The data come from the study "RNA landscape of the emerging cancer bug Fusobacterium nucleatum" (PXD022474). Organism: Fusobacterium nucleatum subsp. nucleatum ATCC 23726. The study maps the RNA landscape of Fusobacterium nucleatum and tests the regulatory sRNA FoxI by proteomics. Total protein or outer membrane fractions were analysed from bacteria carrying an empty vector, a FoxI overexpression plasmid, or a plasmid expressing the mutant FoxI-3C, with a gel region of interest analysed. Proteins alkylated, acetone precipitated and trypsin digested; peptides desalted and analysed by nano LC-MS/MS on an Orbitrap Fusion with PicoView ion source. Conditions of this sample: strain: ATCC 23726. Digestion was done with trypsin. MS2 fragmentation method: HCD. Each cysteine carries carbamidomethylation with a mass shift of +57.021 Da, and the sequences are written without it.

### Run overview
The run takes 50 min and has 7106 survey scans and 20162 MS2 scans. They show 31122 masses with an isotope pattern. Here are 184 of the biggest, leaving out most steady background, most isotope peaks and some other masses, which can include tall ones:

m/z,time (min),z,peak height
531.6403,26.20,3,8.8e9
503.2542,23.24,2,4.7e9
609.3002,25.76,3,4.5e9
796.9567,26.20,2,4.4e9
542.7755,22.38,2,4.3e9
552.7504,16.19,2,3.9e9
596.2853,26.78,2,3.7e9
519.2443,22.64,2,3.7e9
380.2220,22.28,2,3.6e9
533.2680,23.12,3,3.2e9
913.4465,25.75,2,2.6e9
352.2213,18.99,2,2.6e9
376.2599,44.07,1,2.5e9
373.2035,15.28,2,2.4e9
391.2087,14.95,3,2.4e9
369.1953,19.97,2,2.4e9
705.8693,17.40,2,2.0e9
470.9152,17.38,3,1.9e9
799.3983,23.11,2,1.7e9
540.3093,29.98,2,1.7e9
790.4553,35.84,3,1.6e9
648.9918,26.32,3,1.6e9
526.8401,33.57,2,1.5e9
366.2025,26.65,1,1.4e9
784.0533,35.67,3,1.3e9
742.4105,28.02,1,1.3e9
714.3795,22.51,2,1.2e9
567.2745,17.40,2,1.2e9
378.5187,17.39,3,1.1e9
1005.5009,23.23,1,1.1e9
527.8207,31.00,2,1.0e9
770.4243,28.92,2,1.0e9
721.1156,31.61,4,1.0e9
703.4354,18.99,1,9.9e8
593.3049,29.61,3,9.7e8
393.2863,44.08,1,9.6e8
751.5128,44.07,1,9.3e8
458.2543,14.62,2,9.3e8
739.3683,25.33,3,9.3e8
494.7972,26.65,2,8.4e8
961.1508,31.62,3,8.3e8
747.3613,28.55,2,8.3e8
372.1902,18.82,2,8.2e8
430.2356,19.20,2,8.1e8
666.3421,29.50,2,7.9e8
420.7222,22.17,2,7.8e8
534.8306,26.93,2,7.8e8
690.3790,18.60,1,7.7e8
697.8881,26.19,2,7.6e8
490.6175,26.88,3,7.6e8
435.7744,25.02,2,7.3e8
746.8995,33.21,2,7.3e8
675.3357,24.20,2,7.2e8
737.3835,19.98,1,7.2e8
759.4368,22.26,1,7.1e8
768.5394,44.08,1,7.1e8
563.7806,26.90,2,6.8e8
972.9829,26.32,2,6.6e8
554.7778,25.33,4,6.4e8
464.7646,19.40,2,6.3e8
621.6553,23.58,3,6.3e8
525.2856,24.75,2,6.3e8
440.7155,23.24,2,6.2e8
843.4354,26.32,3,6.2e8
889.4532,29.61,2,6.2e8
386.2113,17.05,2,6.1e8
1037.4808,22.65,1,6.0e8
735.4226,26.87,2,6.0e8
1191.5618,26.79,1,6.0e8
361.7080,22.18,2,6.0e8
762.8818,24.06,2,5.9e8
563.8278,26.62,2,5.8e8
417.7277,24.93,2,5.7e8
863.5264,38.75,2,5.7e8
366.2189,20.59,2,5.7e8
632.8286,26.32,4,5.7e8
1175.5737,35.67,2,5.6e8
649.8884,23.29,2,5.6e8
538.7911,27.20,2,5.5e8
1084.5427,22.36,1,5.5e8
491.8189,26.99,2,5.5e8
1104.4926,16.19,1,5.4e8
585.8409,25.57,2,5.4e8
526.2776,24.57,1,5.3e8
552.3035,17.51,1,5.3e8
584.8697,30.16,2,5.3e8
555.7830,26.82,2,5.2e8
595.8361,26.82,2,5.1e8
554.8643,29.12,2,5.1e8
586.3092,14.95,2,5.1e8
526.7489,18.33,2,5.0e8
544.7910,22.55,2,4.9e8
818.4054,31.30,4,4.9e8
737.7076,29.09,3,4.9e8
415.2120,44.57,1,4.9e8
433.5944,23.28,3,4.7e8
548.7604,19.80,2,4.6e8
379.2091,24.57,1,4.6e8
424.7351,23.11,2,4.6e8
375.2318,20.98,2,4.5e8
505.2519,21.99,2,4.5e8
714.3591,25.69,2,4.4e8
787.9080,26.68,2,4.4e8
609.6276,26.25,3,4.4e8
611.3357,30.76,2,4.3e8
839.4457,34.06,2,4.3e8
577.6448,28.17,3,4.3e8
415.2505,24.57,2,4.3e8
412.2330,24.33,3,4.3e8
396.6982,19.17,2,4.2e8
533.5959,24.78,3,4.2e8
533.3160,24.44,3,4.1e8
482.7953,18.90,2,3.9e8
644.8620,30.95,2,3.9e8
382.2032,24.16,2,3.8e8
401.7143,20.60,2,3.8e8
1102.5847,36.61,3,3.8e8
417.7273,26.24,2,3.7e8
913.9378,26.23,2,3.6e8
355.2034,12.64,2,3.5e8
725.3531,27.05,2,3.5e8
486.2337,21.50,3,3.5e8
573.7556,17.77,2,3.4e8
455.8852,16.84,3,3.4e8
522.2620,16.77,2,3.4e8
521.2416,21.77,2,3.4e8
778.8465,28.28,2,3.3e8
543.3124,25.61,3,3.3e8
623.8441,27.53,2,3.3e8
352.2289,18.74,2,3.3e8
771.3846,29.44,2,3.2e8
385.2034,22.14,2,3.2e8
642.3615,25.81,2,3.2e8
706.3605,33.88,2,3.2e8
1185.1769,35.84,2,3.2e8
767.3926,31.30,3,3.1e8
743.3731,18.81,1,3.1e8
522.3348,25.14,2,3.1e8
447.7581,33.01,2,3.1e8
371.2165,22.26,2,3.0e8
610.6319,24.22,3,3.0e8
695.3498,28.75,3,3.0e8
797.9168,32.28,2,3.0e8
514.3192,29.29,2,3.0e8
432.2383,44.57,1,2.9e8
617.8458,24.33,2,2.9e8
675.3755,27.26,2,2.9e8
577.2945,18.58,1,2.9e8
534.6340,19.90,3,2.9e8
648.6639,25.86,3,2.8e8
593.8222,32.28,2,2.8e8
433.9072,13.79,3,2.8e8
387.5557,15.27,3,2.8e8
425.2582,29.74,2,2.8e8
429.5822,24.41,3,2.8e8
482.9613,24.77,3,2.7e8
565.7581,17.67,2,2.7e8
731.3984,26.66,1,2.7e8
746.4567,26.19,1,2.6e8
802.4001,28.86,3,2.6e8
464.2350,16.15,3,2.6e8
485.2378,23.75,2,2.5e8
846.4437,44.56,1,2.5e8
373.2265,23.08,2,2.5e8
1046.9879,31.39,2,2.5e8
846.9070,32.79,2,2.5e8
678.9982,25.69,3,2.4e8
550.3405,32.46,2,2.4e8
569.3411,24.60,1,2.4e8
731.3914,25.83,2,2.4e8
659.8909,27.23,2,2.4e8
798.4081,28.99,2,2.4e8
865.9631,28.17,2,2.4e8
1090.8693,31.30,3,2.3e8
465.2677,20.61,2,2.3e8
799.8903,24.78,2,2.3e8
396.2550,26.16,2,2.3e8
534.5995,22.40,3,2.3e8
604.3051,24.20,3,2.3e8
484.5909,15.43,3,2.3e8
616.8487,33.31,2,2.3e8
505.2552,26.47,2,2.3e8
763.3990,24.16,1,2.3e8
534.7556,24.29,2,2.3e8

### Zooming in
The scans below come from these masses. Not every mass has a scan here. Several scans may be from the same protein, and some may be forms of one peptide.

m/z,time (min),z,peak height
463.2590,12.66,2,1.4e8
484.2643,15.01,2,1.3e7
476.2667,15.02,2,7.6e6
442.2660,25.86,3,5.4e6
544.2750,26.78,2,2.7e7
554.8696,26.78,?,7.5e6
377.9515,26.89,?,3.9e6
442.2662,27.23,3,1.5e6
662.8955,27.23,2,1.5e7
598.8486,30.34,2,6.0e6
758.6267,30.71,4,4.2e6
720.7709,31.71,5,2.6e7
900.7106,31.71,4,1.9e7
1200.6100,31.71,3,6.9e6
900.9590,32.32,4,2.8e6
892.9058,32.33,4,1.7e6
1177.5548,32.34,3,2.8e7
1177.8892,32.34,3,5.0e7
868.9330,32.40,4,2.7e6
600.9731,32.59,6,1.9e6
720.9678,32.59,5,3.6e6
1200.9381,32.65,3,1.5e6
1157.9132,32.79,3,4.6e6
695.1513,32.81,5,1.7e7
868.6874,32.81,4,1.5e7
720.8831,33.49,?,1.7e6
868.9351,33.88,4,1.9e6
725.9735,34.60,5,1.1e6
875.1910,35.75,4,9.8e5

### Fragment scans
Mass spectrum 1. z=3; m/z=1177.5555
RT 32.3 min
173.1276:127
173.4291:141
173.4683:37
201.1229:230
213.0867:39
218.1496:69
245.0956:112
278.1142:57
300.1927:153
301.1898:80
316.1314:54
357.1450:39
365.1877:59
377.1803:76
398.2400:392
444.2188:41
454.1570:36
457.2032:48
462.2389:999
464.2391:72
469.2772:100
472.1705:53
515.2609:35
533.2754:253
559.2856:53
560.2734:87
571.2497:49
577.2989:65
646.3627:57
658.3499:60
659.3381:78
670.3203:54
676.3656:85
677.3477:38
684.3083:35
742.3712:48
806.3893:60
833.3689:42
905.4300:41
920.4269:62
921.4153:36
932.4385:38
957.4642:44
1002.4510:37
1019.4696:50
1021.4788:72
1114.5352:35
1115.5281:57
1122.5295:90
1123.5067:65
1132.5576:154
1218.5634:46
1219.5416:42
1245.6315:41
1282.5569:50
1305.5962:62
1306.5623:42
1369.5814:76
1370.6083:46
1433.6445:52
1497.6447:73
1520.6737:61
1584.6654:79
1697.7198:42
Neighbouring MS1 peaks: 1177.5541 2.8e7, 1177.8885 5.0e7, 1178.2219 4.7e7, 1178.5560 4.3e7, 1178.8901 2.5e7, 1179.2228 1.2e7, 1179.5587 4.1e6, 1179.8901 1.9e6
Possible sequences: {"TVVYNVNDNILDGSETVISGASCTTNCLAPM(+15.99)AK": "99%"}
Labelled peaks: 173.13: a2 | 201.12: b2 | 218.15: y2 | 245.10: PM(+15.99) internal | 278.11: YN internal | 300.19: b3 | 316.13: APM(+15.99) internal | 365.19: y3 | 377.18: VYN internal | 398.24: y4-64 | 457.20: NDNI internal | 462.24: y4 | 469.28: y5-64 | 533.28: y5 | 559.29: b5-18 | 560.27: b5-17 | 577.30: b5 | 646.36: y6 | 658.35: b6-18 | 659.34: b6-17 | 676.37: b6 | 806.39: y7 | 905.43: b8 | 920.43: y8 | 1002.45: b9-17 | 1019.47: b9 | 1021.48: y9 | 1114.54: b10-18 | 1115.53: b10-17 | 1122.53: y10 | 1132.56: b10 | 1218.56: y11-64 | 1245.63: b11 | 1282.56: y11 | 1305.60: y12-64 | 1369.58: y12 | 1433.64: y14-64 | 1497.64: y14 | 1520.67: y15-64 | 1584.67: y15

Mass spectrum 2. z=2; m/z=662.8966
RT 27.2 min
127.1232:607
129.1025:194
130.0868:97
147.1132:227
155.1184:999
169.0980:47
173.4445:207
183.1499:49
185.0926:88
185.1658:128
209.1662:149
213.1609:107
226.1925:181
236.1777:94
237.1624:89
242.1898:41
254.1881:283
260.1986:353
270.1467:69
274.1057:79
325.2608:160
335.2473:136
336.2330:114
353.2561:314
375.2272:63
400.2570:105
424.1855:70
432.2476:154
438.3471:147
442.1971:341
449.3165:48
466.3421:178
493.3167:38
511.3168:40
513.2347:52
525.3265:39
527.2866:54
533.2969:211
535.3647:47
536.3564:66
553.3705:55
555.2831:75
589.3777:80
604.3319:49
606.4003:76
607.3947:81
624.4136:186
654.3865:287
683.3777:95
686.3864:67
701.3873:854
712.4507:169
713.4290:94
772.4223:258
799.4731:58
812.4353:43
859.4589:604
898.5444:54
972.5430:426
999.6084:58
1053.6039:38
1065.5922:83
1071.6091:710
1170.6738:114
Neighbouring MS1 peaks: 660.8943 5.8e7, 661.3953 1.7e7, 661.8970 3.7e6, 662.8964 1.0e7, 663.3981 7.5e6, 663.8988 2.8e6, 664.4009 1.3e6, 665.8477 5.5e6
Possible sequences: {"(+26.02)-KVVISAPATGDLK": "90%"}
Labelled peaks: 127.12: a1 | 129.10: y1-18 | 130.09: y1-17 | 147.11: y1 | 155.12: b1 | 169.10: AP internal | 185.17: VI-28 internal | 213.16: VI internal | 226.19: a2 | 236.18: b2-18 | 237.16: b2-17 | 242.19: y2-18 | 254.19: b2 | 260.20: y2 | 270.15: PAT internal | 274.11: TGD internal | 325.26: a3 | 335.25: b3-18 | 336.23: b3-17 | 353.26: b3 | 375.23: y3 | 432.25: y4 | 438.35: a4 | 442.20: PATGD internal | 449.32: b4-17 | 466.34: b4 | 533.30: y5 | 535.36: b5-18 | 553.37: b5 | 555.28: PATGDL internal | 604.33: y6 | 606.40: b6-18 | 624.41: b6 | 654.39: parent-17(2+) | 683.38: y7-18 | 701.39: y7 | 772.42: y8 | 859.46: y9 | 972.54: y10 | 1053.60: y11-18 | 1065.59: b11 | 1071.61: y11 | 1170.67: y12

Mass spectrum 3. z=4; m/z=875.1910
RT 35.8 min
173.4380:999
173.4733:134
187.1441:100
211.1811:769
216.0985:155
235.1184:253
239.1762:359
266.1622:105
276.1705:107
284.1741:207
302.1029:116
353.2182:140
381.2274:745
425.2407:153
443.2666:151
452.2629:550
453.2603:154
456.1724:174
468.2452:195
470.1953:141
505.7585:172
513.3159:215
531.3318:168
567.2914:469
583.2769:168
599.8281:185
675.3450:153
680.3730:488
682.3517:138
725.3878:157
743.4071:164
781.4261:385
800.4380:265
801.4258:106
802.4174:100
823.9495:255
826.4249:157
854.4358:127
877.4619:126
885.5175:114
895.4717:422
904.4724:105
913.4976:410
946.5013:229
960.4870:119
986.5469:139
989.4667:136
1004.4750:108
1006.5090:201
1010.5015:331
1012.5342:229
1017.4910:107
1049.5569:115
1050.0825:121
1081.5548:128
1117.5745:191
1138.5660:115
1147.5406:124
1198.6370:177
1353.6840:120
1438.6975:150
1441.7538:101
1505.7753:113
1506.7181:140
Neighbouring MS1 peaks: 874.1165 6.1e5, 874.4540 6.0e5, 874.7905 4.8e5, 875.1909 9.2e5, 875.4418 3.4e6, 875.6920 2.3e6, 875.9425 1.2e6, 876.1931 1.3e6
Possible sequences: {"(+26.02)-VLNDKFGIVEGLM(+15.99)TTIHAYTNDQNTLDAPHK": "85%", "something unlisted": "15%"}
Labelled peaks: 211.18: a2 | 216.10: TN internal | 235.12: PH internal | 239.18: b2 | 266.16: y2-18 | 276.17: KF internal | 284.17: y2 | 353.22: b3 | 381.23: y3 | 452.26: y4 | 468.25: b4 | 567.29: y5 | 599.83: b11(2+) | 680.37: y6 | 725.39: b6-18 | 743.41: b6 | 781.43: y7 | 800.44: b7 | 877.46: y8-18 | 885.52: a8 | 895.47: y8 | 913.50: b8 | 1006.51: y9-17 | 1138.57: y10 | 1198.64: b11 | 1441.75: b13-17 | 1506.72: y27-18(2+)

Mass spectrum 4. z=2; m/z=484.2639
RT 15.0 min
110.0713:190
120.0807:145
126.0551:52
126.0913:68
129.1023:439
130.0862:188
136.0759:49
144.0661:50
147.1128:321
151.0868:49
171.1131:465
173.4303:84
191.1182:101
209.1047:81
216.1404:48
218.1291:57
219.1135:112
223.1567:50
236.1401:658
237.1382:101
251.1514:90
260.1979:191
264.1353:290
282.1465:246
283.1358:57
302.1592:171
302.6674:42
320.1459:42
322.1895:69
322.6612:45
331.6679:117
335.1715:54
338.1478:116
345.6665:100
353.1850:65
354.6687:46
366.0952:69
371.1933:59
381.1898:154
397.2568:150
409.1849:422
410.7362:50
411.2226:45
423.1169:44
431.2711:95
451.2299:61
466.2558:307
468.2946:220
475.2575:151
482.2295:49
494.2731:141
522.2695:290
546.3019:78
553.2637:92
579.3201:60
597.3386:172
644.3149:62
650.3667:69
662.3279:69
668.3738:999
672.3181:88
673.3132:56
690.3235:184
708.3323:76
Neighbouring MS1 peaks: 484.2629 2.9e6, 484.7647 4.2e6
Possible sequences: {"(+42.01)-EKAEAHIK": "85%", "something unlisted": "15%"}
Labelled peaks: 110.07: H immonium | 129.10: y1-18 | 130.09: y1-17 | 144.07: a1 | 147.11: y1 | 260.20: y2 | 282.15: b2-18 | 322.19: AHI internal | 338.15: EAH internal | 345.67: b6-18(2+) | 353.19: b3-18 | 354.67: b6(2+) | 371.19: b3 | 397.26: y3 | 409.18: AEAH internal | 451.23: EAHI internal | 468.29: y4 | 475.26: parent-18(2+) | 482.23: b4-18 | 553.26: b5-18 | 579.32: y5-18 | 597.34: y5 | 650.37: y6-18 | 668.37: y6 | 690.32: b6-18 | 708.33: b6

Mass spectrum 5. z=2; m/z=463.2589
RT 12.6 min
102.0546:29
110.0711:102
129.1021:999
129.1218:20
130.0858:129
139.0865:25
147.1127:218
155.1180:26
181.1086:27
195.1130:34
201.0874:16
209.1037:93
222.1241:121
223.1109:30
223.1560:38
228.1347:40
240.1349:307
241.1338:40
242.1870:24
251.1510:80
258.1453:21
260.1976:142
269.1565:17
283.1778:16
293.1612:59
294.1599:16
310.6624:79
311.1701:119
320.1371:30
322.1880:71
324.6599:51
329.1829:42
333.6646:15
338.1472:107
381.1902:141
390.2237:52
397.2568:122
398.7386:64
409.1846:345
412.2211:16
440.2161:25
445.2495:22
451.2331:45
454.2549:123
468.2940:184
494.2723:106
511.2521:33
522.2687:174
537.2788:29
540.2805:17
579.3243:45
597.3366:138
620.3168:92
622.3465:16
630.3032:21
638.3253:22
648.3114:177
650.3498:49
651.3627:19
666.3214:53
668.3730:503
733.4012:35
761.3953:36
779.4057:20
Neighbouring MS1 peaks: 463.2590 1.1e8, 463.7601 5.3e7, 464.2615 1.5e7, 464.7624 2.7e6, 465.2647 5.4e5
Relative to scan 4, this peptide measures about 42.01 Da lighter. Shared peaks include that scan's y1, y2, y3, y4, y5 and y6. Moved by the same mass, divided by the ion's charge: that scan's b3 to 329.18, b6 to 666.32, b6(2+) to 333.66.
Possible sequences: {"EKAEAHIK": "99%"}
Labelled peaks: 102.05: a1 | 110.07: H immonium | 129.10: y1-18 | 130.09: y1-17 | 147.11: y1 | 181.11: AH-28 internal | 201.09: AE internal | 209.10: AH internal | 223.16: HI-28 internal | 240.13: b2-18 | 242.19: y2-18 | 251.15: HI internal | 258.15: b2 | 260.20: y2 | 311.17: b3-18 | 320.14: EAH-18 internal | 322.19: AHI internal | 324.66: b6-18(2+) | 329.18: b3 | 333.66: b6(2+) | 338.15: EAH internal | 390.22: y7-17(2+) | 397.26: y3 | 398.74: y7(2+) | 409.18: AEAH internal | 440.22: b4-18 | 451.23: EAHI internal | 454.25: parent-18(2+) | 468.29: y4 | 511.25: b5-18 | 579.32: y5-18 | 597.34: y5 | 638.33: a6 | 648.31: b6-18 | 666.32: b6 | 668.37: y6 | 761.40: b7-18 | 779.41: b7

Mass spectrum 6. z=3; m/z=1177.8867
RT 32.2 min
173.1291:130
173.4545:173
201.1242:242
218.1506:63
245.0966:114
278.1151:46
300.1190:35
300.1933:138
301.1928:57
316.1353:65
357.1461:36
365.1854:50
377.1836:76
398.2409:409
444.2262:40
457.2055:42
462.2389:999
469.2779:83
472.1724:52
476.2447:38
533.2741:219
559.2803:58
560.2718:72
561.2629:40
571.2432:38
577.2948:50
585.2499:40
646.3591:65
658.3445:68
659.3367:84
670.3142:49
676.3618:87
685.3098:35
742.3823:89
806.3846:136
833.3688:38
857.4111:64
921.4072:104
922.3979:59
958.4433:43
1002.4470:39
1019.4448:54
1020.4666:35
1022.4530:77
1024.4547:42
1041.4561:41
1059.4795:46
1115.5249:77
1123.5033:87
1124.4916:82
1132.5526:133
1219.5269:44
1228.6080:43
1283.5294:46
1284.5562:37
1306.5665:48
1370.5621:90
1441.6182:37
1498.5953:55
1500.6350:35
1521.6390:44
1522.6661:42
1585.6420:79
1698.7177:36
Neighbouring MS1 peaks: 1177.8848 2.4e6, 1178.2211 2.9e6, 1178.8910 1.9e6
Compared with scan 1, this peptide measures about 0.99 Da heavier. Recurring here: that scan's b6, b10, y2, y3, y4, y5, y6 and y7. Moved by the same mass: scan 1's y8 to 921.41, y9 to 1022.45, y10 to 1123.50, y11 to 1283.53, y12 to 1370.56.
Possible sequences: {"TVVYNVNDNILDGSETVISGASCTTN(+0.98)CLAPM(+15.99)AK": "98%"}
Labelled peaks: 173.13: a2 | 201.12: b2 | 218.15: y2 | 300.19: b3 | 365.19: y3 | 444.23: y4-18 | 462.24: y4 | 476.24: VVYN internal | 533.27: y5 | 559.28: b5-18 | 560.27: b5-17 | 577.29: b5 | 646.36: y6 | 658.34: b6-18 | 659.34: b6-17 | 676.36: b6 | 742.38: y7-64 | 806.38: y7 | 857.41: y8-64 | 921.41: y8 | 1002.45: b9-17 | 1022.45: y9 | 1115.52: b10-17 | 1123.50: y10 | 1132.55: b10 | 1228.61: b11-17 | 1283.53: y11 | 1306.57: y12-64 | 1370.56: y12 | 1441.62: y13 | 1498.60: y14 | 1585.64: y15 | 1698.72: y16

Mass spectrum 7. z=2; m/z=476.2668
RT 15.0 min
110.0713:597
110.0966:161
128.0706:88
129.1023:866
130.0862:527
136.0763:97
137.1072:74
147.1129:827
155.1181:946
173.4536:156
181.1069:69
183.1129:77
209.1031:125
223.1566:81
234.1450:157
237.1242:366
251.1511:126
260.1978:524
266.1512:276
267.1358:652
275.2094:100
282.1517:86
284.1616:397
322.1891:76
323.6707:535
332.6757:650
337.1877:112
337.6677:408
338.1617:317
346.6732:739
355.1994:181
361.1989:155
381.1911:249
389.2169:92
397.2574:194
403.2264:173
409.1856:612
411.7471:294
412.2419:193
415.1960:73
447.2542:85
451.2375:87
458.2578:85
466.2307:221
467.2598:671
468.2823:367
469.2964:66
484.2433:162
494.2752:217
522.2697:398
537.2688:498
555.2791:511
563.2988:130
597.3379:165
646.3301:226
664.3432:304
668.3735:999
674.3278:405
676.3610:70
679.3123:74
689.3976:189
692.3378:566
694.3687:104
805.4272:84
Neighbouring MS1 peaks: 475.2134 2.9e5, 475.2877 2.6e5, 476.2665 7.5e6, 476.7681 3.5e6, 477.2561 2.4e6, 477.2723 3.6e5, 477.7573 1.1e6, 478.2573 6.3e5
Compared with scan 5, this peptide measures about 26.02 Da heavier. The peaks in common include that scan's y1, y2, y3, y5 and y6. Shifted by that mass, divided by the ion's charge: that scan's b2 to 284.16, b3 to 355.20, b6 to 692.34, b6(2+) to 346.67, b7 to 805.43.
Possible sequences: {"(+26.02)-EKAEAHIK": "90%"}
Labelled peaks: 110.07: H immonium | 128.07: a1 | 129.10: y1-18 | 130.09: y1-17 | 147.11: y1 | 209.10: AH internal | 223.16: HI-28 internal | 251.15: HI internal | 260.20: y2 | 266.15: b2-18 | 267.14: b2-17 | 284.16: b2 | 322.19: AHI internal | 337.19: b3-18 | 337.67: b6-18(2+) | 338.16: b6-17(2+) | 346.67: b6(2+) | 355.20: b3 | 397.26: y3 | 409.19: AEAH internal | 466.23: b4-18 | 467.26: parent-18(2+) | 484.24: b4 | 537.27: b5-18 | 555.28: b5 | 597.34: y5 | 664.34: a6 | 668.37: y6 | 674.33: b6-18 | 692.34: b6 | 805.43: b7

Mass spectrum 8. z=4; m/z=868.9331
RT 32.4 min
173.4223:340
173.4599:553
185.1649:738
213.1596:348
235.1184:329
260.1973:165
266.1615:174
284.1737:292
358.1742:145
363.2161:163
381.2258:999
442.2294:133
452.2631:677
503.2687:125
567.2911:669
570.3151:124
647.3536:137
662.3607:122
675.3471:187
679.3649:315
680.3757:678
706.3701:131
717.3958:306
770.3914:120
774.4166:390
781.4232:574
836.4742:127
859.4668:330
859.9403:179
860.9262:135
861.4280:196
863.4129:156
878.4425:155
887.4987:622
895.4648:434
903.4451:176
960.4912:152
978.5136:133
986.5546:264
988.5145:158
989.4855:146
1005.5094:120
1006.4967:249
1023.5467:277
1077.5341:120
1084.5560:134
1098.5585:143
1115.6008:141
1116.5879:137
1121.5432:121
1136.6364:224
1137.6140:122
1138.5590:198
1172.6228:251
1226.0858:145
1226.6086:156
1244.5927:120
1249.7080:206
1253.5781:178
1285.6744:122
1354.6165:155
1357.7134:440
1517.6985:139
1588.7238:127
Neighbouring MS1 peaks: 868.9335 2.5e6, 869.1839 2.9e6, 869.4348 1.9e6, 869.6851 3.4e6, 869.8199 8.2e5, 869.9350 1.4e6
Compared with scan 3, this peptide measures about 25.03 Da lighter. Shared peaks include that scan's y2, y3, y4, y5, y6, y7, y8 and y10.
Possible sequences: {"VLNDKFGIVEGLM(+15.99)TTIHAYTN(+0.98)DQNTLDAPHK": "95%"}
Labelled peaks: 185.16: a2 | 213.16: b2 | 235.12: PH internal | 266.16: y2-18 | 284.17: y2 | 358.17: NDK internal | 363.22: y3-18 | 381.23: y3 | 442.23: b4 | 452.26: y4 | 503.27: y9-18(2+) | 567.29: y5 | 570.32: b5 | 662.36: y6-18 | 680.38: y6 | 717.40: b6 | 774.42: b7 | 781.42: y7 | 878.44: y8-17 | 887.50: b8 | 895.46: y8 | 978.51: b18(2+) | 986.55: b9 | 1005.51: y9-18 | 1006.50: y9-17 | 1115.60: b10 | 1121.54: y10-17 | 1138.56: y10 | 1172.62: b11 | 1253.58: y11 | 1354.62: y12 | 1517.70: y13 | 1588.72: y14

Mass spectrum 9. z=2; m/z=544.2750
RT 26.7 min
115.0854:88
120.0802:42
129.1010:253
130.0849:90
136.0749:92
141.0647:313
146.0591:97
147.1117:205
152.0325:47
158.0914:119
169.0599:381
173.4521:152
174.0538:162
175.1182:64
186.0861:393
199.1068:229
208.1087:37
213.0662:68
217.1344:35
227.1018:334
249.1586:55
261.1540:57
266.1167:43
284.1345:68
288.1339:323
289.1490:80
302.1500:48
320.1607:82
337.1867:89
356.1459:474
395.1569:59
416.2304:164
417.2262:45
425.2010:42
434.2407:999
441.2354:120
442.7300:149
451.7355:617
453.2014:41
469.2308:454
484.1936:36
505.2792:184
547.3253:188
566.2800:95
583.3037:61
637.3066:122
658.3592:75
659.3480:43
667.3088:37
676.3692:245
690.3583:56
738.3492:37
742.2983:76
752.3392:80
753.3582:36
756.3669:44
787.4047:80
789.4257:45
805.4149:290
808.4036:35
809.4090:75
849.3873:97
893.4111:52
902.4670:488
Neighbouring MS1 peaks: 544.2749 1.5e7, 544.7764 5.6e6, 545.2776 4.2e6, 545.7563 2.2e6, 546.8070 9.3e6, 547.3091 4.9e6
Possible sequences: {"ANPEELPW(+3.99)K": "90%"}
Labelled peaks: 129.10: y1-18 | 130.08: y1-17 | 147.11: y1 | 158.09: a2 | 169.06: b2-17 | 186.09: b2 | 199.11: PE-28 internal | 227.10: PE internal | 266.12: b3-17 | 288.13: PW(+3.99) internal | 320.16: y2-17 | 337.19: y2 | 356.15: PEE internal | 395.16: b4-17 | 416.23: y3-18 | 434.24: y3 | 442.73: y7-18(2+) | 451.74: y7(2+) | 469.23: PEEL internal | 547.33: y4 | 566.28: PEELP internal | 658.36: y5-18 | 659.35: y5-17 | 676.37: y5 | 787.40: y6-18 | 805.41: y6 | 902.47: y7

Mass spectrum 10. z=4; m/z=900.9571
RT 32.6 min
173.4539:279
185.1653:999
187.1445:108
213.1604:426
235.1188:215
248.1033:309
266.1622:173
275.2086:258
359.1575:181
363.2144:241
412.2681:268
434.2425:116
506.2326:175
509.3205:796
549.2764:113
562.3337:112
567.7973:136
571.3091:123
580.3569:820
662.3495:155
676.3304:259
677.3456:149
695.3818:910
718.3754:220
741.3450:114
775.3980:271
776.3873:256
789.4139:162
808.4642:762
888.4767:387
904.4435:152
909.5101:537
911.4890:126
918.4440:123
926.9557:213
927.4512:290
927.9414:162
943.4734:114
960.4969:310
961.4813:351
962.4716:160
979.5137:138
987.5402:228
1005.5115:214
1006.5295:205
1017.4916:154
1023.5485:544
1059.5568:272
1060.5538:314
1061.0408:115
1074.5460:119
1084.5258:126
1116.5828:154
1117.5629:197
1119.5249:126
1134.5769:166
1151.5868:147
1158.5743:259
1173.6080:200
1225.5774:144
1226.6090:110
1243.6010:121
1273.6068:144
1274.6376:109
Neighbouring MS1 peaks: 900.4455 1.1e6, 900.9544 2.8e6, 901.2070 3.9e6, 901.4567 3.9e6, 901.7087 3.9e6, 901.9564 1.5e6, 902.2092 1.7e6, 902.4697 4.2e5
Relative to scan 8, this peptide measures about 128.10 Da heavier. Recurring here: scan 8's b2. Moved by the same mass: that scan's y2 to 412.27 (y3 here), y3 to 509.32 (y4 here), y4 to 580.36 (y5 here), y5 to 695.38 (y6 here), y6 to 808.46 (y7 here).
Possible sequences: {"VLN(+0.98)DKFGIVEGLM(+15.99)TTIHAYTNDQNTLDAPHKK": "95%"}
Labelled peaks: 185.17: a2 | 213.16: b2 | 235.12: PH internal | 266.16: HK internal | 275.21: y2 | 359.16: N(+0.98)DK internal | 363.21: PHK internal | 412.27: y3 | 509.32: y4 | 567.80: y10-17(2+) | 571.31: b5 | 580.36: y5 | 695.38: y6 | 718.38: b6 | 775.40: b7 | 808.46: y7 | 888.48: b8 | 909.51: y8 | 918.44: y16-17(2+) | 926.96: y16(2+) | 927.45: y16(2+) iso1 | 943.47: b17(2+) | 987.54: b9 | 1006.53: y9-17 | 1023.55: y9 | 1060.55: b19(2+) | 1084.53: y19(2+) | 1116.58: b10 | 1134.58: y10-17 | 1173.61: b11 | 1225.58: b22(2+)

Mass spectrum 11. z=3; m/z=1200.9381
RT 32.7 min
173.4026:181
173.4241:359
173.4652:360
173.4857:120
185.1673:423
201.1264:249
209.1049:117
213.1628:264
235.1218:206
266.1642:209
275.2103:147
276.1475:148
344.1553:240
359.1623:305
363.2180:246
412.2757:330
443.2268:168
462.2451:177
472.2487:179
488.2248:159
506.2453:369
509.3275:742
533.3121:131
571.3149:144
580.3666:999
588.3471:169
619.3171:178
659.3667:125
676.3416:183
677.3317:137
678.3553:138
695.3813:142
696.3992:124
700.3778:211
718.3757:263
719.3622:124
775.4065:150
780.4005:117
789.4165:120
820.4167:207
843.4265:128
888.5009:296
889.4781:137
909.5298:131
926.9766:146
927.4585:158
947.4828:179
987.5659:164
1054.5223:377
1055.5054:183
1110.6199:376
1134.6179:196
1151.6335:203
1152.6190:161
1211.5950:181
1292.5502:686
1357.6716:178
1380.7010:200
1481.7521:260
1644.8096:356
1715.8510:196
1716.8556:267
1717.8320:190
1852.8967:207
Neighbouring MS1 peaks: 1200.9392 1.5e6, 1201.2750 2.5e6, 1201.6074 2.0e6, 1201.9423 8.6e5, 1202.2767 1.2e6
Same neutral mass as scan 10, at another charge and at about the same time. Recurring here: that scan's b7, y2, y3, y4, y5, y6, y8 and y16(2+).
Possible sequences: {"VLN(+0.98)DKFGIVEGLM(+15.99)TTIHAYTNDQNTLDAPHKK": "95%"}
Labelled peaks: 185.17: a2 | 213.16: b2 | 275.21: y2 | 359.16: N(+0.98)DK internal | 363.22: PHK internal | 412.28: y3 | 443.23: b4 | 472.25: LN(+0.98)DK internal | 509.33: y4 | 571.31: b5 | 580.37: y5 | 678.36: y6-17 | 695.38: y6 | 700.38: b6-18 | 718.38: b6 | 775.41: b7 | 888.50: b8 | 909.53: y8 | 926.98: y16(2+) | 987.57: b9 | 1134.62: y10-17 | 1151.63: y10 | 1380.70: y12 | 1481.75: y13 | 1644.81: y14 | 1715.85: y15 | 1716.86: y15 iso1 | 1852.90: y16

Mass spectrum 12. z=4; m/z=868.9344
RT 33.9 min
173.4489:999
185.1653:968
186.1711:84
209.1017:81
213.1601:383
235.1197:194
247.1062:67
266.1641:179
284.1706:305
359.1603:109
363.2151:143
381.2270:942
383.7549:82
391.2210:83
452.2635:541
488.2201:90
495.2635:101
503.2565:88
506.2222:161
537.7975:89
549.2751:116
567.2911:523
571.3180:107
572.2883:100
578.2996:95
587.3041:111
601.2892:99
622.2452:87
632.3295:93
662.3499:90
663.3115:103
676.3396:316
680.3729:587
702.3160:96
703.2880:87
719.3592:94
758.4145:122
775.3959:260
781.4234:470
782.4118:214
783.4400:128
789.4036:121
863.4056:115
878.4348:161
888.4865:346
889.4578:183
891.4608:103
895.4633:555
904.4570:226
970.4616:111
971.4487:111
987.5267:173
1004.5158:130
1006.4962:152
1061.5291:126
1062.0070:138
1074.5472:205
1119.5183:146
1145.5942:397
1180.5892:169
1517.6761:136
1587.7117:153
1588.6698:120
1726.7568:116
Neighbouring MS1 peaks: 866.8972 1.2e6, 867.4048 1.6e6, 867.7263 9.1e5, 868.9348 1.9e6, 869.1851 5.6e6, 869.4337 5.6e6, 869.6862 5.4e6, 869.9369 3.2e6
The same precursor as scan 8, but 2 min later. A modification may sit on another residue here, which would move the fragments between the two sites. Shared peaks include scan 8's b2, y2, y3, y4, y5, y6, y7 and y8.
Possible sequences: {"VLN(+0.98)DKFGIVEGLM(+15.99)TTIHAYTNDQNTLDAPHK": "75%", "something unlisted": "25%"}
Labelled peaks: 185.17: a2 | 209.10: HA internal | 213.16: b2 | 235.12: PH internal | 266.16: y2-18 | 284.17: y2 | 359.16: N(+0.98)DK internal | 363.22: y3-18 | 381.23: y3 | 391.22: y7(2+) | 452.26: y4 | 503.26: y9-18(2+) | 506.22: N(+0.98)DKF internal | 549.28: y5-18 | 567.29: y5 | 571.32: b5 | 578.30: b11-18(2+) | 587.30: b11(2+) | 662.35: y6-18 | 680.37: y6 | 775.40: b7 | 781.42: y7 | 878.43: y8-17 | 888.49: b8 | 895.46: y8 | 1006.50: y9-17

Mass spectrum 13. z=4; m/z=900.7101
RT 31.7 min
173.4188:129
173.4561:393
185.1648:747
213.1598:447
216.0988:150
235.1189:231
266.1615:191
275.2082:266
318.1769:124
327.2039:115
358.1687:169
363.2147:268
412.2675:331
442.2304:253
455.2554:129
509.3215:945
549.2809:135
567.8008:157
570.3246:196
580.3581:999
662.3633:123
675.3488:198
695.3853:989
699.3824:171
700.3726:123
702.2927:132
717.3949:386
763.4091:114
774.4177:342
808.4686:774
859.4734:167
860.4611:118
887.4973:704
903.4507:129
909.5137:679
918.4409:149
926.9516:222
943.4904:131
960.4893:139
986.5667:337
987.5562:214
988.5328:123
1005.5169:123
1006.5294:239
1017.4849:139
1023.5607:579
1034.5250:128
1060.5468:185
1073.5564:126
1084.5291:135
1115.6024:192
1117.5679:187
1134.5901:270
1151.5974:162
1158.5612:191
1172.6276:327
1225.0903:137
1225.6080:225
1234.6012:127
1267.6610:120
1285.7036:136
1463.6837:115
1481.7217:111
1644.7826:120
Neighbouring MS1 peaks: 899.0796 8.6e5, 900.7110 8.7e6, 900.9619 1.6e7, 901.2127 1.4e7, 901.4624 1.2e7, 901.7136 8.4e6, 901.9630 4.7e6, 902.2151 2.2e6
Against scan 11, this peptide measures about 0.98 Da lighter. Shared peaks include scan 11's y2, y3, y4, y5, y6, y8, y13 and y14. Moved by the same mass: scan 11's b5 to 570.32, b6 to 717.39, b7 to 774.42, b9 to 986.57.
Possible sequences: {"VLNDKFGIVEGLM(+15.99)TTIHAYTNDQNTLDAPHKK": "99%"}
Labelled peaks: 185.16: a2 | 213.16: b2 | 216.10: TN internal | 235.12: PH internal | 266.16: HK internal | 275.21: y2 | 327.20: b3 | 363.21: PHK internal | 412.27: y3 | 442.23: b4 | 455.26: y8(2+) | 509.32: y4 | 567.80: y10-17(2+) | 570.32: b5 | 580.36: y5 | 695.39: y6 | 699.38: b6-18 | 700.37: b6-17 | 717.39: b6 | 774.42: b7 | 808.47: y7 | 887.50: b8 | 909.51: y8 | 918.44: y16-17(2+) | 926.95: y16(2+) | 986.57: b9 | 1006.53: y9-17 | 1023.56: y9 | 1084.53: y19(2+) | 1115.60: b10 | 1134.59: y10-17 | 1172.63: b11 | 1225.09: b22(2+) | 1234.60: y22-17(2+) | 1285.70: b12 | 1481.72: y13 | 1644.78: y14

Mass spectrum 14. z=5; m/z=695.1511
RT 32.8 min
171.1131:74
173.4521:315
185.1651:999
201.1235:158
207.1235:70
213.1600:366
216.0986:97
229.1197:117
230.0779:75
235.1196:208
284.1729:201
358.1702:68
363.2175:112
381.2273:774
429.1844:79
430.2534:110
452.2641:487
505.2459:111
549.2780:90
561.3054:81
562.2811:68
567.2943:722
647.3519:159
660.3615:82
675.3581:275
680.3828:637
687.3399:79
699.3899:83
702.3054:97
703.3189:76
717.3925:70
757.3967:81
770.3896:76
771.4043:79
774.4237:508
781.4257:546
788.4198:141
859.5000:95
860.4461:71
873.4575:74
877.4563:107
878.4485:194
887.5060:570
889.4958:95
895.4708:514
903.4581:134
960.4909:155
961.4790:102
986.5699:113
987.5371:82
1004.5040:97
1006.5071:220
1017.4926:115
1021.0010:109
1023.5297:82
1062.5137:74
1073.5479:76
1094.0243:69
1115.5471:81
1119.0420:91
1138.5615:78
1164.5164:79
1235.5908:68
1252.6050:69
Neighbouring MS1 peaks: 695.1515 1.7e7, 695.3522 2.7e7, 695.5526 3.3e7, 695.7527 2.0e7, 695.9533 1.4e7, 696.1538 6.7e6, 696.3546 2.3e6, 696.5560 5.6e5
Against scan 8, this peptide measures about 0.98 Da lighter. Recurring here: scan 8's y2, y3, y4, y5, y6, y7, y8 and y10. Shifted by that mass: scan 8's y11 to 1252.61.
Possible sequences: {"VLNDKFGIVEGLM(+15.99)TTIHAYTNDQNTLDAPHK": "99%"}
Labelled peaks: 171.11: GI internal | 185.17: a2 | 201.12: VE-28 internal | 213.16: b2 | 216.10: TN internal | 229.12: VE internal | 230.08: ND internal | 235.12: PH internal | 284.17: y2 | 363.22: y3-18 | 381.23: y3 | 452.26: y4 | 505.25: NDKF internal | 549.28: y5-18 | 567.29: y5 | 680.38: y6 | 699.39: b6-18 | 717.39: b6 | 757.40: b7-17 | 774.42: b7 | 781.43: y7 | 877.46: y8-18 | 878.45: y8-17 | 887.51: b8 | 895.47: y8 | 961.48: y17-17(2+) | 986.57: b9 | 1006.51: y9-17 | 1023.53: y9 | 1094.02: y19(2+) | 1138.56: y10 | 1235.59: y11-17 | 1252.61: y11

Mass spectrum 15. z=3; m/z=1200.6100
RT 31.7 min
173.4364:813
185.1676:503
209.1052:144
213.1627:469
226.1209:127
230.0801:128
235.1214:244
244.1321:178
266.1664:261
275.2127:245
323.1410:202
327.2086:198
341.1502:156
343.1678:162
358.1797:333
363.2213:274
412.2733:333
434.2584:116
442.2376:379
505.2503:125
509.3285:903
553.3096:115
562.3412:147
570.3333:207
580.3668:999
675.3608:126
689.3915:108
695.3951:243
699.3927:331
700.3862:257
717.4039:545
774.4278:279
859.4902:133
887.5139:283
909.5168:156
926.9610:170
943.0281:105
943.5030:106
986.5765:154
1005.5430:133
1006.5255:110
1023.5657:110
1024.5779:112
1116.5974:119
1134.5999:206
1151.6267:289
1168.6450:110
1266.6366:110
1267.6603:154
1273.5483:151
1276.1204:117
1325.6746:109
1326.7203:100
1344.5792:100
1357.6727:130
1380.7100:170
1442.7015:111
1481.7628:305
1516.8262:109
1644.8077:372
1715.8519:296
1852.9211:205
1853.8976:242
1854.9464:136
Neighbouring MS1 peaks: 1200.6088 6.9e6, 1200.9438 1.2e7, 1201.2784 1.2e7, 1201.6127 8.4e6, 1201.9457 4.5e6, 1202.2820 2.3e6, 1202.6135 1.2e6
The same neutral mass as scan 13, in a different charge state and at about the same time. Shared peaks include scan 13's y3, y4, y5, y6, y8, y9, y14 and y16(2+).
Possible sequences: {"VLNDKFGIVEGLM(+15.99)TTIHAYTNDQNTLDAPHKK": "99%"}
Labelled peaks: 185.17: a2 | 209.11: HA internal | 213.16: b2 | 230.08: ND internal | 235.12: PH internal | 244.13: DK internal | 266.17: HK internal | 275.21: y2 | 327.21: b3 | 343.17: LND internal | 358.18: NDK internal | 363.22: PHK internal | 412.27: y3 | 434.26: APHK internal | 442.24: b4 | 505.25: NDKF internal | 509.33: y4 | 553.31: b5-17 | 570.33: b5 | 580.37: y5 | 695.40: y6 | 699.39: b6-18 | 700.39: b6-17 | 717.40: b6 | 774.43: b7 | 887.51: b8 | 909.52: y8 | 926.96: y16(2+) | 943.03: b17(2+) | 986.58: b9 | 1023.57: y9 | 1024.58: y9 iso1 | 1134.60: y10-17 | 1151.63: y10 | 1380.71: y12 | 1481.76: y13 | 1644.81: y14 | 1715.85: y15 | 1852.92: y16

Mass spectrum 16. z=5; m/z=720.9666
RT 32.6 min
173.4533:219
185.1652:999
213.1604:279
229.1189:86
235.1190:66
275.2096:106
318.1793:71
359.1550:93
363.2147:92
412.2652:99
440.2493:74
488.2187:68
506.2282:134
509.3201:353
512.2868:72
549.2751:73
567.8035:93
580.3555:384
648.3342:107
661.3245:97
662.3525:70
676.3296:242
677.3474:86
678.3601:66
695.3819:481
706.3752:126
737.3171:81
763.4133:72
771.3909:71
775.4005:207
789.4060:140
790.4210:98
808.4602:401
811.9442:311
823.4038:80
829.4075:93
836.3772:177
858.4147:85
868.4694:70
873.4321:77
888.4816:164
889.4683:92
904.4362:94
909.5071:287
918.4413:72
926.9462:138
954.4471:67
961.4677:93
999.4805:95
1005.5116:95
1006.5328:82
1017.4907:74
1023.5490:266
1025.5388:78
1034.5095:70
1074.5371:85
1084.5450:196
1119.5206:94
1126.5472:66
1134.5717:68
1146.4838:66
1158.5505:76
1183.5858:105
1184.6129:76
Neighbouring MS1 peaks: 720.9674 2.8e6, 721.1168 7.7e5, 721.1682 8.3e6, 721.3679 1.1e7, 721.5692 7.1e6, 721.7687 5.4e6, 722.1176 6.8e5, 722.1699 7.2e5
The same neutral mass as scan 10, in a different charge state and at about the same time. Recurring here: scan 10's y4, y5, y6, y7, y8, y9, y16(2+) and y19(2+).
Possible sequences: {"VLN(+0.98)DKFGIVEGLM(+15.99)TTIHAYTNDQNTLDAPHKK": "75%", "something unlisted": "25%"}
Labelled peaks: 185.17: a2 | 213.16: b2 | 229.12: LN(+0.98) internal | 235.12: PH internal | 275.21: y2 | 318.18: FGI internal | 359.16: N(+0.98)DK internal | 363.21: PHK internal | 412.27: y3 | 509.32: y4 | 512.29: y9(2+) | 567.80: y10-17(2+) | 580.36: y5 | 678.36: y6-17 | 695.38: y6 | 775.40: b7 | 808.46: y7 | 858.41: y15(2+) | 888.48: b8 | 909.51: y8 | 918.44: y16-17(2+) | 926.95: y16(2+) | 1006.53: y9-17 | 1023.55: y9 | 1084.55: y19(2+) | 1134.57: y10-17

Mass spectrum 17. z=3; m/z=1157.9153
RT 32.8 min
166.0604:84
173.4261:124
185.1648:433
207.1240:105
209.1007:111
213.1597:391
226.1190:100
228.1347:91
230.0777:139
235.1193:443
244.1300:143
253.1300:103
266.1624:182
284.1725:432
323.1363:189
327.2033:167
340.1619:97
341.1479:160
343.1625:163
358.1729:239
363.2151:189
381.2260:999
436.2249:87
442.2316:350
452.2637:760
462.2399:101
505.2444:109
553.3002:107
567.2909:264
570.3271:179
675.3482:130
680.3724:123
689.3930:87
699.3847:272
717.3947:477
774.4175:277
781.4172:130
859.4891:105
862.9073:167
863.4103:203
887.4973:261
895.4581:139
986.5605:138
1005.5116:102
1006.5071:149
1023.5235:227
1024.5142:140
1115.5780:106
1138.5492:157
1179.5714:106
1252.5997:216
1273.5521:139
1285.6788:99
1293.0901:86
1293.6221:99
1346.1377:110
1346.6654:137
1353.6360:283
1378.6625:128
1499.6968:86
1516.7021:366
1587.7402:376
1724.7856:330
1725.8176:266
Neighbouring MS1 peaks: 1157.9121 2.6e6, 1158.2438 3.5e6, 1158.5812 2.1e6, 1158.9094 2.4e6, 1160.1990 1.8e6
Same neutral mass as scan 14, in a different charge state and at about the same time. The peaks in common include scan 14's y4, y5, y6, y7, y8, y9, y10 and y11.
Possible sequences: {"VLNDKFGIVEGLM(+15.99)TTIHAYTNDQNTLDAPHK": "99%"}
Labelled peaks: 185.16: a2 | 207.12: PH-28 internal | 213.16: b2 | 228.13: LN internal | 230.08: ND internal | 235.12: PH internal | 244.13: DK internal | 266.16: y2-18 | 284.17: y2 | 327.20: b3 | 343.16: LND internal | 358.17: NDK internal | 363.22: y3-18 | 381.23: y3 | 442.23: b4 | 452.26: y4 | 505.24: NDKF internal | 553.30: b5-17 | 567.29: y5 | 570.33: b5 | 680.37: y6 | 699.38: b6-18 | 717.39: b6 | 774.42: b7 | 781.42: y7 | 862.91: y15(2+) | 863.41: y15(2+) iso1 | 887.50: b8 | 895.46: y8 | 986.56: b9 | 1005.51: y9-18 | 1006.51: y9-17 | 1023.52: y9 | 1138.55: y10 | 1252.60: y11 | 1346.14: b24(2+) | 1353.64: y12 | 1499.70: y13-17 | 1516.70: y13 | 1587.74: y14 | 1724.79: y15

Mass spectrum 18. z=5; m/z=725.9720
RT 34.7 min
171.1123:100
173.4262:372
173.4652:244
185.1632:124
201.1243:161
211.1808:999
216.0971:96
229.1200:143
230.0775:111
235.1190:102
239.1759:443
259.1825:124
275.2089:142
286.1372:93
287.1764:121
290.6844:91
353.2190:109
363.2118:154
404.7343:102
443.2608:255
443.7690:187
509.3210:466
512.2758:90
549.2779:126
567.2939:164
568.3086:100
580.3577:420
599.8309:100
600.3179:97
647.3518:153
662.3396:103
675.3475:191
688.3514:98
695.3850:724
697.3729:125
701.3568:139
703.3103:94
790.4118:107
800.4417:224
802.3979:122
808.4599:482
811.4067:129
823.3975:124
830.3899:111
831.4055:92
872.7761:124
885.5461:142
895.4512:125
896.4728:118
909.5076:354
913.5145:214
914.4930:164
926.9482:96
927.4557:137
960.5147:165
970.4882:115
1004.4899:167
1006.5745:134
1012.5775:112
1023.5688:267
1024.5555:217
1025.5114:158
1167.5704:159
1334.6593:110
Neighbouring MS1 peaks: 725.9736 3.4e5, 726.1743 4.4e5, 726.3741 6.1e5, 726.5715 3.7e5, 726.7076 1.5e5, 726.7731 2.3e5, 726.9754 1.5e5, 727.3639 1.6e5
Possible sequences: {"(+26.02)-VLNDKFGIVEGLM(+15.99)TTIHAYTNDQNTLDAPHKK": "40%", "something unlisted": "60%"}
Labelled peaks: 171.11: GI internal | 201.12: VE-28 internal | 211.18: a2 | 216.10: TN internal | 229.12: VE internal | 230.08: ND internal | 235.12: PH internal | 239.18: b2 | 275.21: y2 | 290.68: y5(2+) | 353.22: b3 | 363.21: PHK internal | 404.73: y7(2+) | 509.32: y4 | 512.28: y9(2+) | 580.36: y5 | 599.83: b11(2+) | 647.35: b12-18(2+) | 695.39: y6 | 800.44: b7 | 808.46: y7 | 896.47: b8-17 | 909.51: y8 | 913.51: b8 | 926.95: y16(2+) | 927.46: y16(2+) iso1 | 1012.58: b9 | 1023.57: y9 | 1025.51: y18-17(2+) | 1167.57: y31(3+)

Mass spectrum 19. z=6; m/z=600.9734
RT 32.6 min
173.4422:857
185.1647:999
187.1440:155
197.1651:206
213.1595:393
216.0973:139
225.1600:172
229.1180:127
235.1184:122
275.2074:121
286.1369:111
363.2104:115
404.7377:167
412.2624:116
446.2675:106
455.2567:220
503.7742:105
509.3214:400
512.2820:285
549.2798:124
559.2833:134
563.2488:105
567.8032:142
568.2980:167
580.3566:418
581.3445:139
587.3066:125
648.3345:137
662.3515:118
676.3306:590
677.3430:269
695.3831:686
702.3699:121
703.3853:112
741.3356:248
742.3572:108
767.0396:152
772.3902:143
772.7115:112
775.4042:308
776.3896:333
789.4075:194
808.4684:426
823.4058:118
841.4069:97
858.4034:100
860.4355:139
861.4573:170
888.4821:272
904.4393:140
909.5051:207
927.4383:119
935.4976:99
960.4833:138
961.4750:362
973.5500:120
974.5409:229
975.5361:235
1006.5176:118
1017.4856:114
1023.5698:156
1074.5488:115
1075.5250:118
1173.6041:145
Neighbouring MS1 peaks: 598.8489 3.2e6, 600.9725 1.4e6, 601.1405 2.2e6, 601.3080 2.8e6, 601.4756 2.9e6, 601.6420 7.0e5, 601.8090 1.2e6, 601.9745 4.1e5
Same neutral mass as scan 10, in a different charge state and at about the same time. Recurring here: scan 10's y2, y3, y4, y5, y6, y7, y8 and y9.
Possible sequences: {"VLN(+0.98)DKFGIVEGLM(+15.99)TTIHAYTNDQNTLDAPHKK": "80%", "something unlisted": "20%"}
Labelled peaks: 185.16: a2 | 213.16: b2 | 216.10: TN internal | 229.12: LN(+0.98) internal | 235.12: PH internal | 275.21: y2 | 286.14: VEG internal | 404.74: y7(2+) | 412.26: y3 | 455.26: y8(2+) | 503.77: y9-17(2+) | 509.32: y4 | 512.28: y9(2+) | 567.80: y10-17(2+) | 580.36: y5 | 587.31: b11(2+) | 695.38: y6 | 775.40: b7 | 808.47: y7 | 888.48: b8 | 909.51: y8 | 1006.52: y9-17 | 1023.57: y9 | 1075.53: y19-18(2+) | 1173.60: b11

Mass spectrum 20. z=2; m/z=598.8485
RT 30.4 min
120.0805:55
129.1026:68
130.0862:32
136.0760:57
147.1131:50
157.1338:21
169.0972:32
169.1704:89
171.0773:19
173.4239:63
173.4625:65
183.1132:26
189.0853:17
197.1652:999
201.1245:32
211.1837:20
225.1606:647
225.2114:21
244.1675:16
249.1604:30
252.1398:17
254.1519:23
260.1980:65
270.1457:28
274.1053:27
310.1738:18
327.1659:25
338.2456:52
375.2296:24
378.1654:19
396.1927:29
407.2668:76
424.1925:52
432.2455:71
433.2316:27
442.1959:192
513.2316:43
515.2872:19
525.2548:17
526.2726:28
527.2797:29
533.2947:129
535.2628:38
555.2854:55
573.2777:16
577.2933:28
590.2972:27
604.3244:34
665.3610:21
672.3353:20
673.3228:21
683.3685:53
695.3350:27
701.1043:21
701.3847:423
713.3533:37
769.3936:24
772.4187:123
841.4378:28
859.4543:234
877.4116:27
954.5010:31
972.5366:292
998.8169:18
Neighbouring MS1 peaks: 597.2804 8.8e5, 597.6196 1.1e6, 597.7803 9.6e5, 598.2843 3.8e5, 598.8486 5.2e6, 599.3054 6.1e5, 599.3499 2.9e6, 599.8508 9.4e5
Compared with scan 2, the neutral mass is about 128.10 Da lighter. Shared peaks include that scan's y3, y4, y5, y6, y7, y8, y9 and y10. Shifted by that mass: scan 2's b3 to 225.16 (b2 here), b4 to 338.25 (b3 here).
Possible sequences: {"(+26.02)-VVISAPATGDLK": "85%", "something unlisted": "15%"}
Labelled peaks: 129.10: y1-18 | 130.09: y1-17 | 147.11: y1 | 169.10: AP internal | 183.11: IS-18 internal | 197.17: a2 | 201.12: IS internal | 225.16: b2 | 260.20: y2 | 270.15: PAT internal | 274.11: TGD internal | 327.17: SAPA internal | 338.25: b3 | 375.23: y3 | 407.27: b4-18 | 432.25: y4 | 442.20: PATGD internal | 515.29: y5-18 | 533.29: y5 | 604.32: y6 | 683.37: y7-18 | 701.38: y7 | 772.42: y8 | 841.44: y9-18 | 859.45: y9 | 972.54: y10

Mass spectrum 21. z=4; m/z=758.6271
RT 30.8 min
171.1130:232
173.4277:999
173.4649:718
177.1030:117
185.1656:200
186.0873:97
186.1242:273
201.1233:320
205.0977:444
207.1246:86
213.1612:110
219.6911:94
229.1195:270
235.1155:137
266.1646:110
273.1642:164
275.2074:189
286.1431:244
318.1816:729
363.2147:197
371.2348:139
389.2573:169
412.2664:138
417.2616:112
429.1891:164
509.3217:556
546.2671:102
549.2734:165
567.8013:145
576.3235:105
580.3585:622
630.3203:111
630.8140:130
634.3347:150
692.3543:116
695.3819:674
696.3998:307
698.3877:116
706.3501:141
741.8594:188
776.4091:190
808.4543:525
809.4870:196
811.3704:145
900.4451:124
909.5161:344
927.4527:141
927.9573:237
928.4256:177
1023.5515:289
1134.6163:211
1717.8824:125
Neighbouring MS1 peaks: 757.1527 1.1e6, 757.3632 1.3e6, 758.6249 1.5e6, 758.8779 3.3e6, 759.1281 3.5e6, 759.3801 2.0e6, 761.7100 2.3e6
Relative to scan 11, the neutral mass is about 569.31 Da lighter. The peaks in common include scan 11's y2, y3, y4, y5, y6 and y8.
Possible sequences: {"FGIVEGLM(+15.99)TTIHAYTN(+0.98)DQNTLDAPHKK": "80%", "FGIVEGLM(+15.99)TTIHAYTNDQ(+0.98)NTLDAPHKK": "5%", "FGIVEGLM(+15.99)TTIHAYTNDQN(+0.98)TLDAPHKK": "5%"}
Labelled peaks for the first candidate: 171.11: GI internal | 177.10: a2 | 185.17: IV-28 internal | 201.12: VE-28 internal | 205.10: b2 | 213.16: IV internal | 229.12: VE internal | 275.21: y2 | 318.18: b3 | 363.21: PHK internal | 412.27: y3 | 509.32: y4 | 549.27: y14(3+) | 567.80: y10-17(2+) | 580.36: y5 | 695.38: y6 | 698.39: b7-18 | 741.86: y13(2+) | 808.45: y7 | 909.52: y8 | 927.45: y16(2+) | 927.96: y16(2+) iso1 | 1023.55: y9

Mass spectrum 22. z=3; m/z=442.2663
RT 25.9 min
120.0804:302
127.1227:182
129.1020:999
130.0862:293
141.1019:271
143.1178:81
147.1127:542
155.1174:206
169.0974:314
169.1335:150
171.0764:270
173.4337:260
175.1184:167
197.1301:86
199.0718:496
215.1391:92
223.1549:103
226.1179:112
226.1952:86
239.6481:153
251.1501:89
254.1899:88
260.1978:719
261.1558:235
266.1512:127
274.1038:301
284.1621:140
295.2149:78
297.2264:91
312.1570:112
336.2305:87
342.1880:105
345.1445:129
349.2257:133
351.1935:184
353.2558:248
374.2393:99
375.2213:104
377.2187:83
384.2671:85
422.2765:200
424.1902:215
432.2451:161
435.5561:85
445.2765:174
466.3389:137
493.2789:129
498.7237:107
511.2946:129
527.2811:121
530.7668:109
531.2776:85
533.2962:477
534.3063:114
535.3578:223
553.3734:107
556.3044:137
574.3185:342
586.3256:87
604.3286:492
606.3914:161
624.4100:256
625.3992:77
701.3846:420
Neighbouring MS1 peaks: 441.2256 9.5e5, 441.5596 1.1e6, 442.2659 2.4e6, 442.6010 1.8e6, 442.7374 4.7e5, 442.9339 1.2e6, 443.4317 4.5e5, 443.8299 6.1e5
The same neutral mass as scan 2, in a different charge state. Shared peaks include that scan's b6, y1, y2, y3, y4, y5, y6 and y7.
Possible sequences: {"(+26.02)-KVVISAPATGDLK": "90%"}
Labelled peaks: 127.12: a1 | 129.10: y1-18 | 130.09: y1-17 | 141.10: AP-28 internal | 147.11: y1 | 155.12: b1 | 169.10: AP internal | 226.20: a2 | 254.19: b2 | 260.20: y2 | 274.10: TGD internal | 336.23: b3-17 | 342.19: y7-18(2+) | 351.19: y7(2+) | 353.26: b3 | 375.22: y3 | 432.25: y4 | 466.34: b4 | 533.30: y5 | 535.36: b5-18 | 553.37: b5 | 586.33: y6-18 | 604.33: y6 | 606.39: b6-18 | 624.41: b6 | 701.38: y7

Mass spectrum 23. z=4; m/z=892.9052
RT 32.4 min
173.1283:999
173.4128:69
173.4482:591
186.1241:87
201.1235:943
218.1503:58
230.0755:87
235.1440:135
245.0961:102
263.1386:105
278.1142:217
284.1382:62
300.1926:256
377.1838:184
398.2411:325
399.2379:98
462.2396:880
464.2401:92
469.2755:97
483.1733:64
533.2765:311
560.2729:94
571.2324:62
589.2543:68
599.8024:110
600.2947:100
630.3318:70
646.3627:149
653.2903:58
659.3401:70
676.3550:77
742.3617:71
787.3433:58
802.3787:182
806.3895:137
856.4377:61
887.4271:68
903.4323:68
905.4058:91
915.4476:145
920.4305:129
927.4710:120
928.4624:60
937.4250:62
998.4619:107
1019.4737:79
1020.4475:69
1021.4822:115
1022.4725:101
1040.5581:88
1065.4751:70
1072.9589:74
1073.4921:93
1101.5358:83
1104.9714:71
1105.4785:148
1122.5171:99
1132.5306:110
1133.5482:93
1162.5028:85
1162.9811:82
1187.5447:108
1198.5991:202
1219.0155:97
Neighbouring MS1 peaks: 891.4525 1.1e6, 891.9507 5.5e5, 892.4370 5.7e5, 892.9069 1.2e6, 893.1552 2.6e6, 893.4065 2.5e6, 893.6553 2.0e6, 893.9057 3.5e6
Possible sequences: {"TVVYNVNDNILDGSETVISGASCTTNCLAPM(+15.99)AK with a potassium ion in place of a proton (+37.956 Da); the site is not settled": "40%", "something unlisted": "60%"}
Labelled peaks: 173.13: a2 | 201.12: b2 | 218.15: y2 | 230.08: ND internal | 235.14: VY-28 internal | 245.10: PM(+15.99) internal | 263.14: VY internal | 278.11: YN internal | 300.19: b3 | 377.18: VYN internal | 398.24: y4-64 | 462.24: y4 | 469.28: y5-64 | 533.28: y5 | 560.27: b5-17 | 646.36: y6 | 659.34: b6-17 | 806.39: y7 | 856.44: y8-64 | 887.43: b8-18 | 920.43: y8 | 1019.47: b9 | 1021.48: y9 | 1104.97: y21(2+) | 1105.48: y21(2+) iso1 | 1122.52: y10 | 1162.50: y22(2+) | 1219.02: y23(2+)

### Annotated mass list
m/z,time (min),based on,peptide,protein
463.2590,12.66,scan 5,EKAEAHIK,gap
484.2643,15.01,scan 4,(+42.01)-EKAEAHIK,gap
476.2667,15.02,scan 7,(+26.02)-EKAEAHIK,gap
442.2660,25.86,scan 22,(+26.02)-KVVISAPATGDLK,gap
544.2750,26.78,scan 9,ANPEELPW(+3.99)K,gap
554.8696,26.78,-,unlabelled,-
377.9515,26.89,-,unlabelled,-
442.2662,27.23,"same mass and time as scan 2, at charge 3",(+26.02)-KVVISAPATGDLK,gap
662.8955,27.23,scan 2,(+26.02)-KVVISAPATGDLK,gap
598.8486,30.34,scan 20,(+26.02)-VVISAPATGDLK,gap
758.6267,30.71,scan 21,FGIVEGLM(+15.99)TTIHAYTN(+0.98)DQNTLDAPHKK (site uncertain),gap
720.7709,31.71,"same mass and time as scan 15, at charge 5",VLNDKFGIVEGLM(+15.99)TTIHAYTNDQNTLDAPHKK,gap
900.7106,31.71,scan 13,VLNDKFGIVEGLM(+15.99)TTIHAYTNDQNTLDAPHKK,gap
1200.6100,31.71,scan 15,VLNDKFGIVEGLM(+15.99)TTIHAYTNDQNTLDAPHKK,gap
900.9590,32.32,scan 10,VLN(+0.98)DKFGIVEGLM(+15.99)TTIHAYTNDQNTLDAPHKK,gap
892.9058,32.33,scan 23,TVVYNVNDNILDGSETVISGASCTTNCLAPM(+15.99)AK + a potassium ion in place of a proton (+37.956 Da) (site open) (only a guess),"gap, if the peptide is right"
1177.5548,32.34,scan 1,TVVYNVNDNILDGSETVISGASCTTNCLAPM(+15.99)AK,gap
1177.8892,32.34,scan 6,TVVYNVNDNILDGSETVISGASCTTN(+0.98)CLAPM(+15.99)AK,gap
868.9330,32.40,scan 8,VLNDKFGIVEGLM(+15.99)TTIHAYTN(+0.98)DQNTLDAPHK,gap
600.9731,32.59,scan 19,VLN(+0.98)DKFGIVEGLM(+15.99)TTIHAYTNDQNTLDAPHKK (uncertain),"gap, if the peptide is right"
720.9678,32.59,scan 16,VLN(+0.98)DKFGIVEGLM(+15.99)TTIHAYTNDQNTLDAPHKK (uncertain),"gap, if the peptide is right"
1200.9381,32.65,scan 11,VLN(+0.98)DKFGIVEGLM(+15.99)TTIHAYTNDQNTLDAPHKK,gap
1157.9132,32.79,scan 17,VLNDKFGIVEGLM(+15.99)TTIHAYTNDQNTLDAPHK,gap
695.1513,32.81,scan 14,VLNDKFGIVEGLM(+15.99)TTIHAYTNDQNTLDAPHK,gap
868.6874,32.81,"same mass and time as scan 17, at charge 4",VLNDKFGIVEGLM(+15.99)TTIHAYTNDQNTLDAPHK,gap
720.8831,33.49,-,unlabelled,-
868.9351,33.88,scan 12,VLN(+0.98)DKFGIVEGLM(+15.99)TTIHAYTNDQNTLDAPHK (uncertain),"gap, if the peptide is right"
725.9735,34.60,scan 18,(+26.02)-VLNDKFGIVEGLM(+15.99)TTIHAYTNDQNTLDAPHKK (only a guess),"gap, if the peptide is right"
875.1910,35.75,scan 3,(+26.02)-VLNDKFGIVEGLM(+15.99)TTIHAYTNDQNTLDAPHK,gap

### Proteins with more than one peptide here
- Scans 1, 2, 3, 4, 5, 6, 7, 8, 9, 10, 11, 13, 14, 15, 17, 20, 21 and 22: 8 peptides of Glyceraldehyde-3-phosphate dehydrogenase (gap, D5RAR0). These scans cover residues 78-86, 104-111 and 116-193 of its 335 residues. Scans 12, 16, 18, 19 and 23 may belong here too.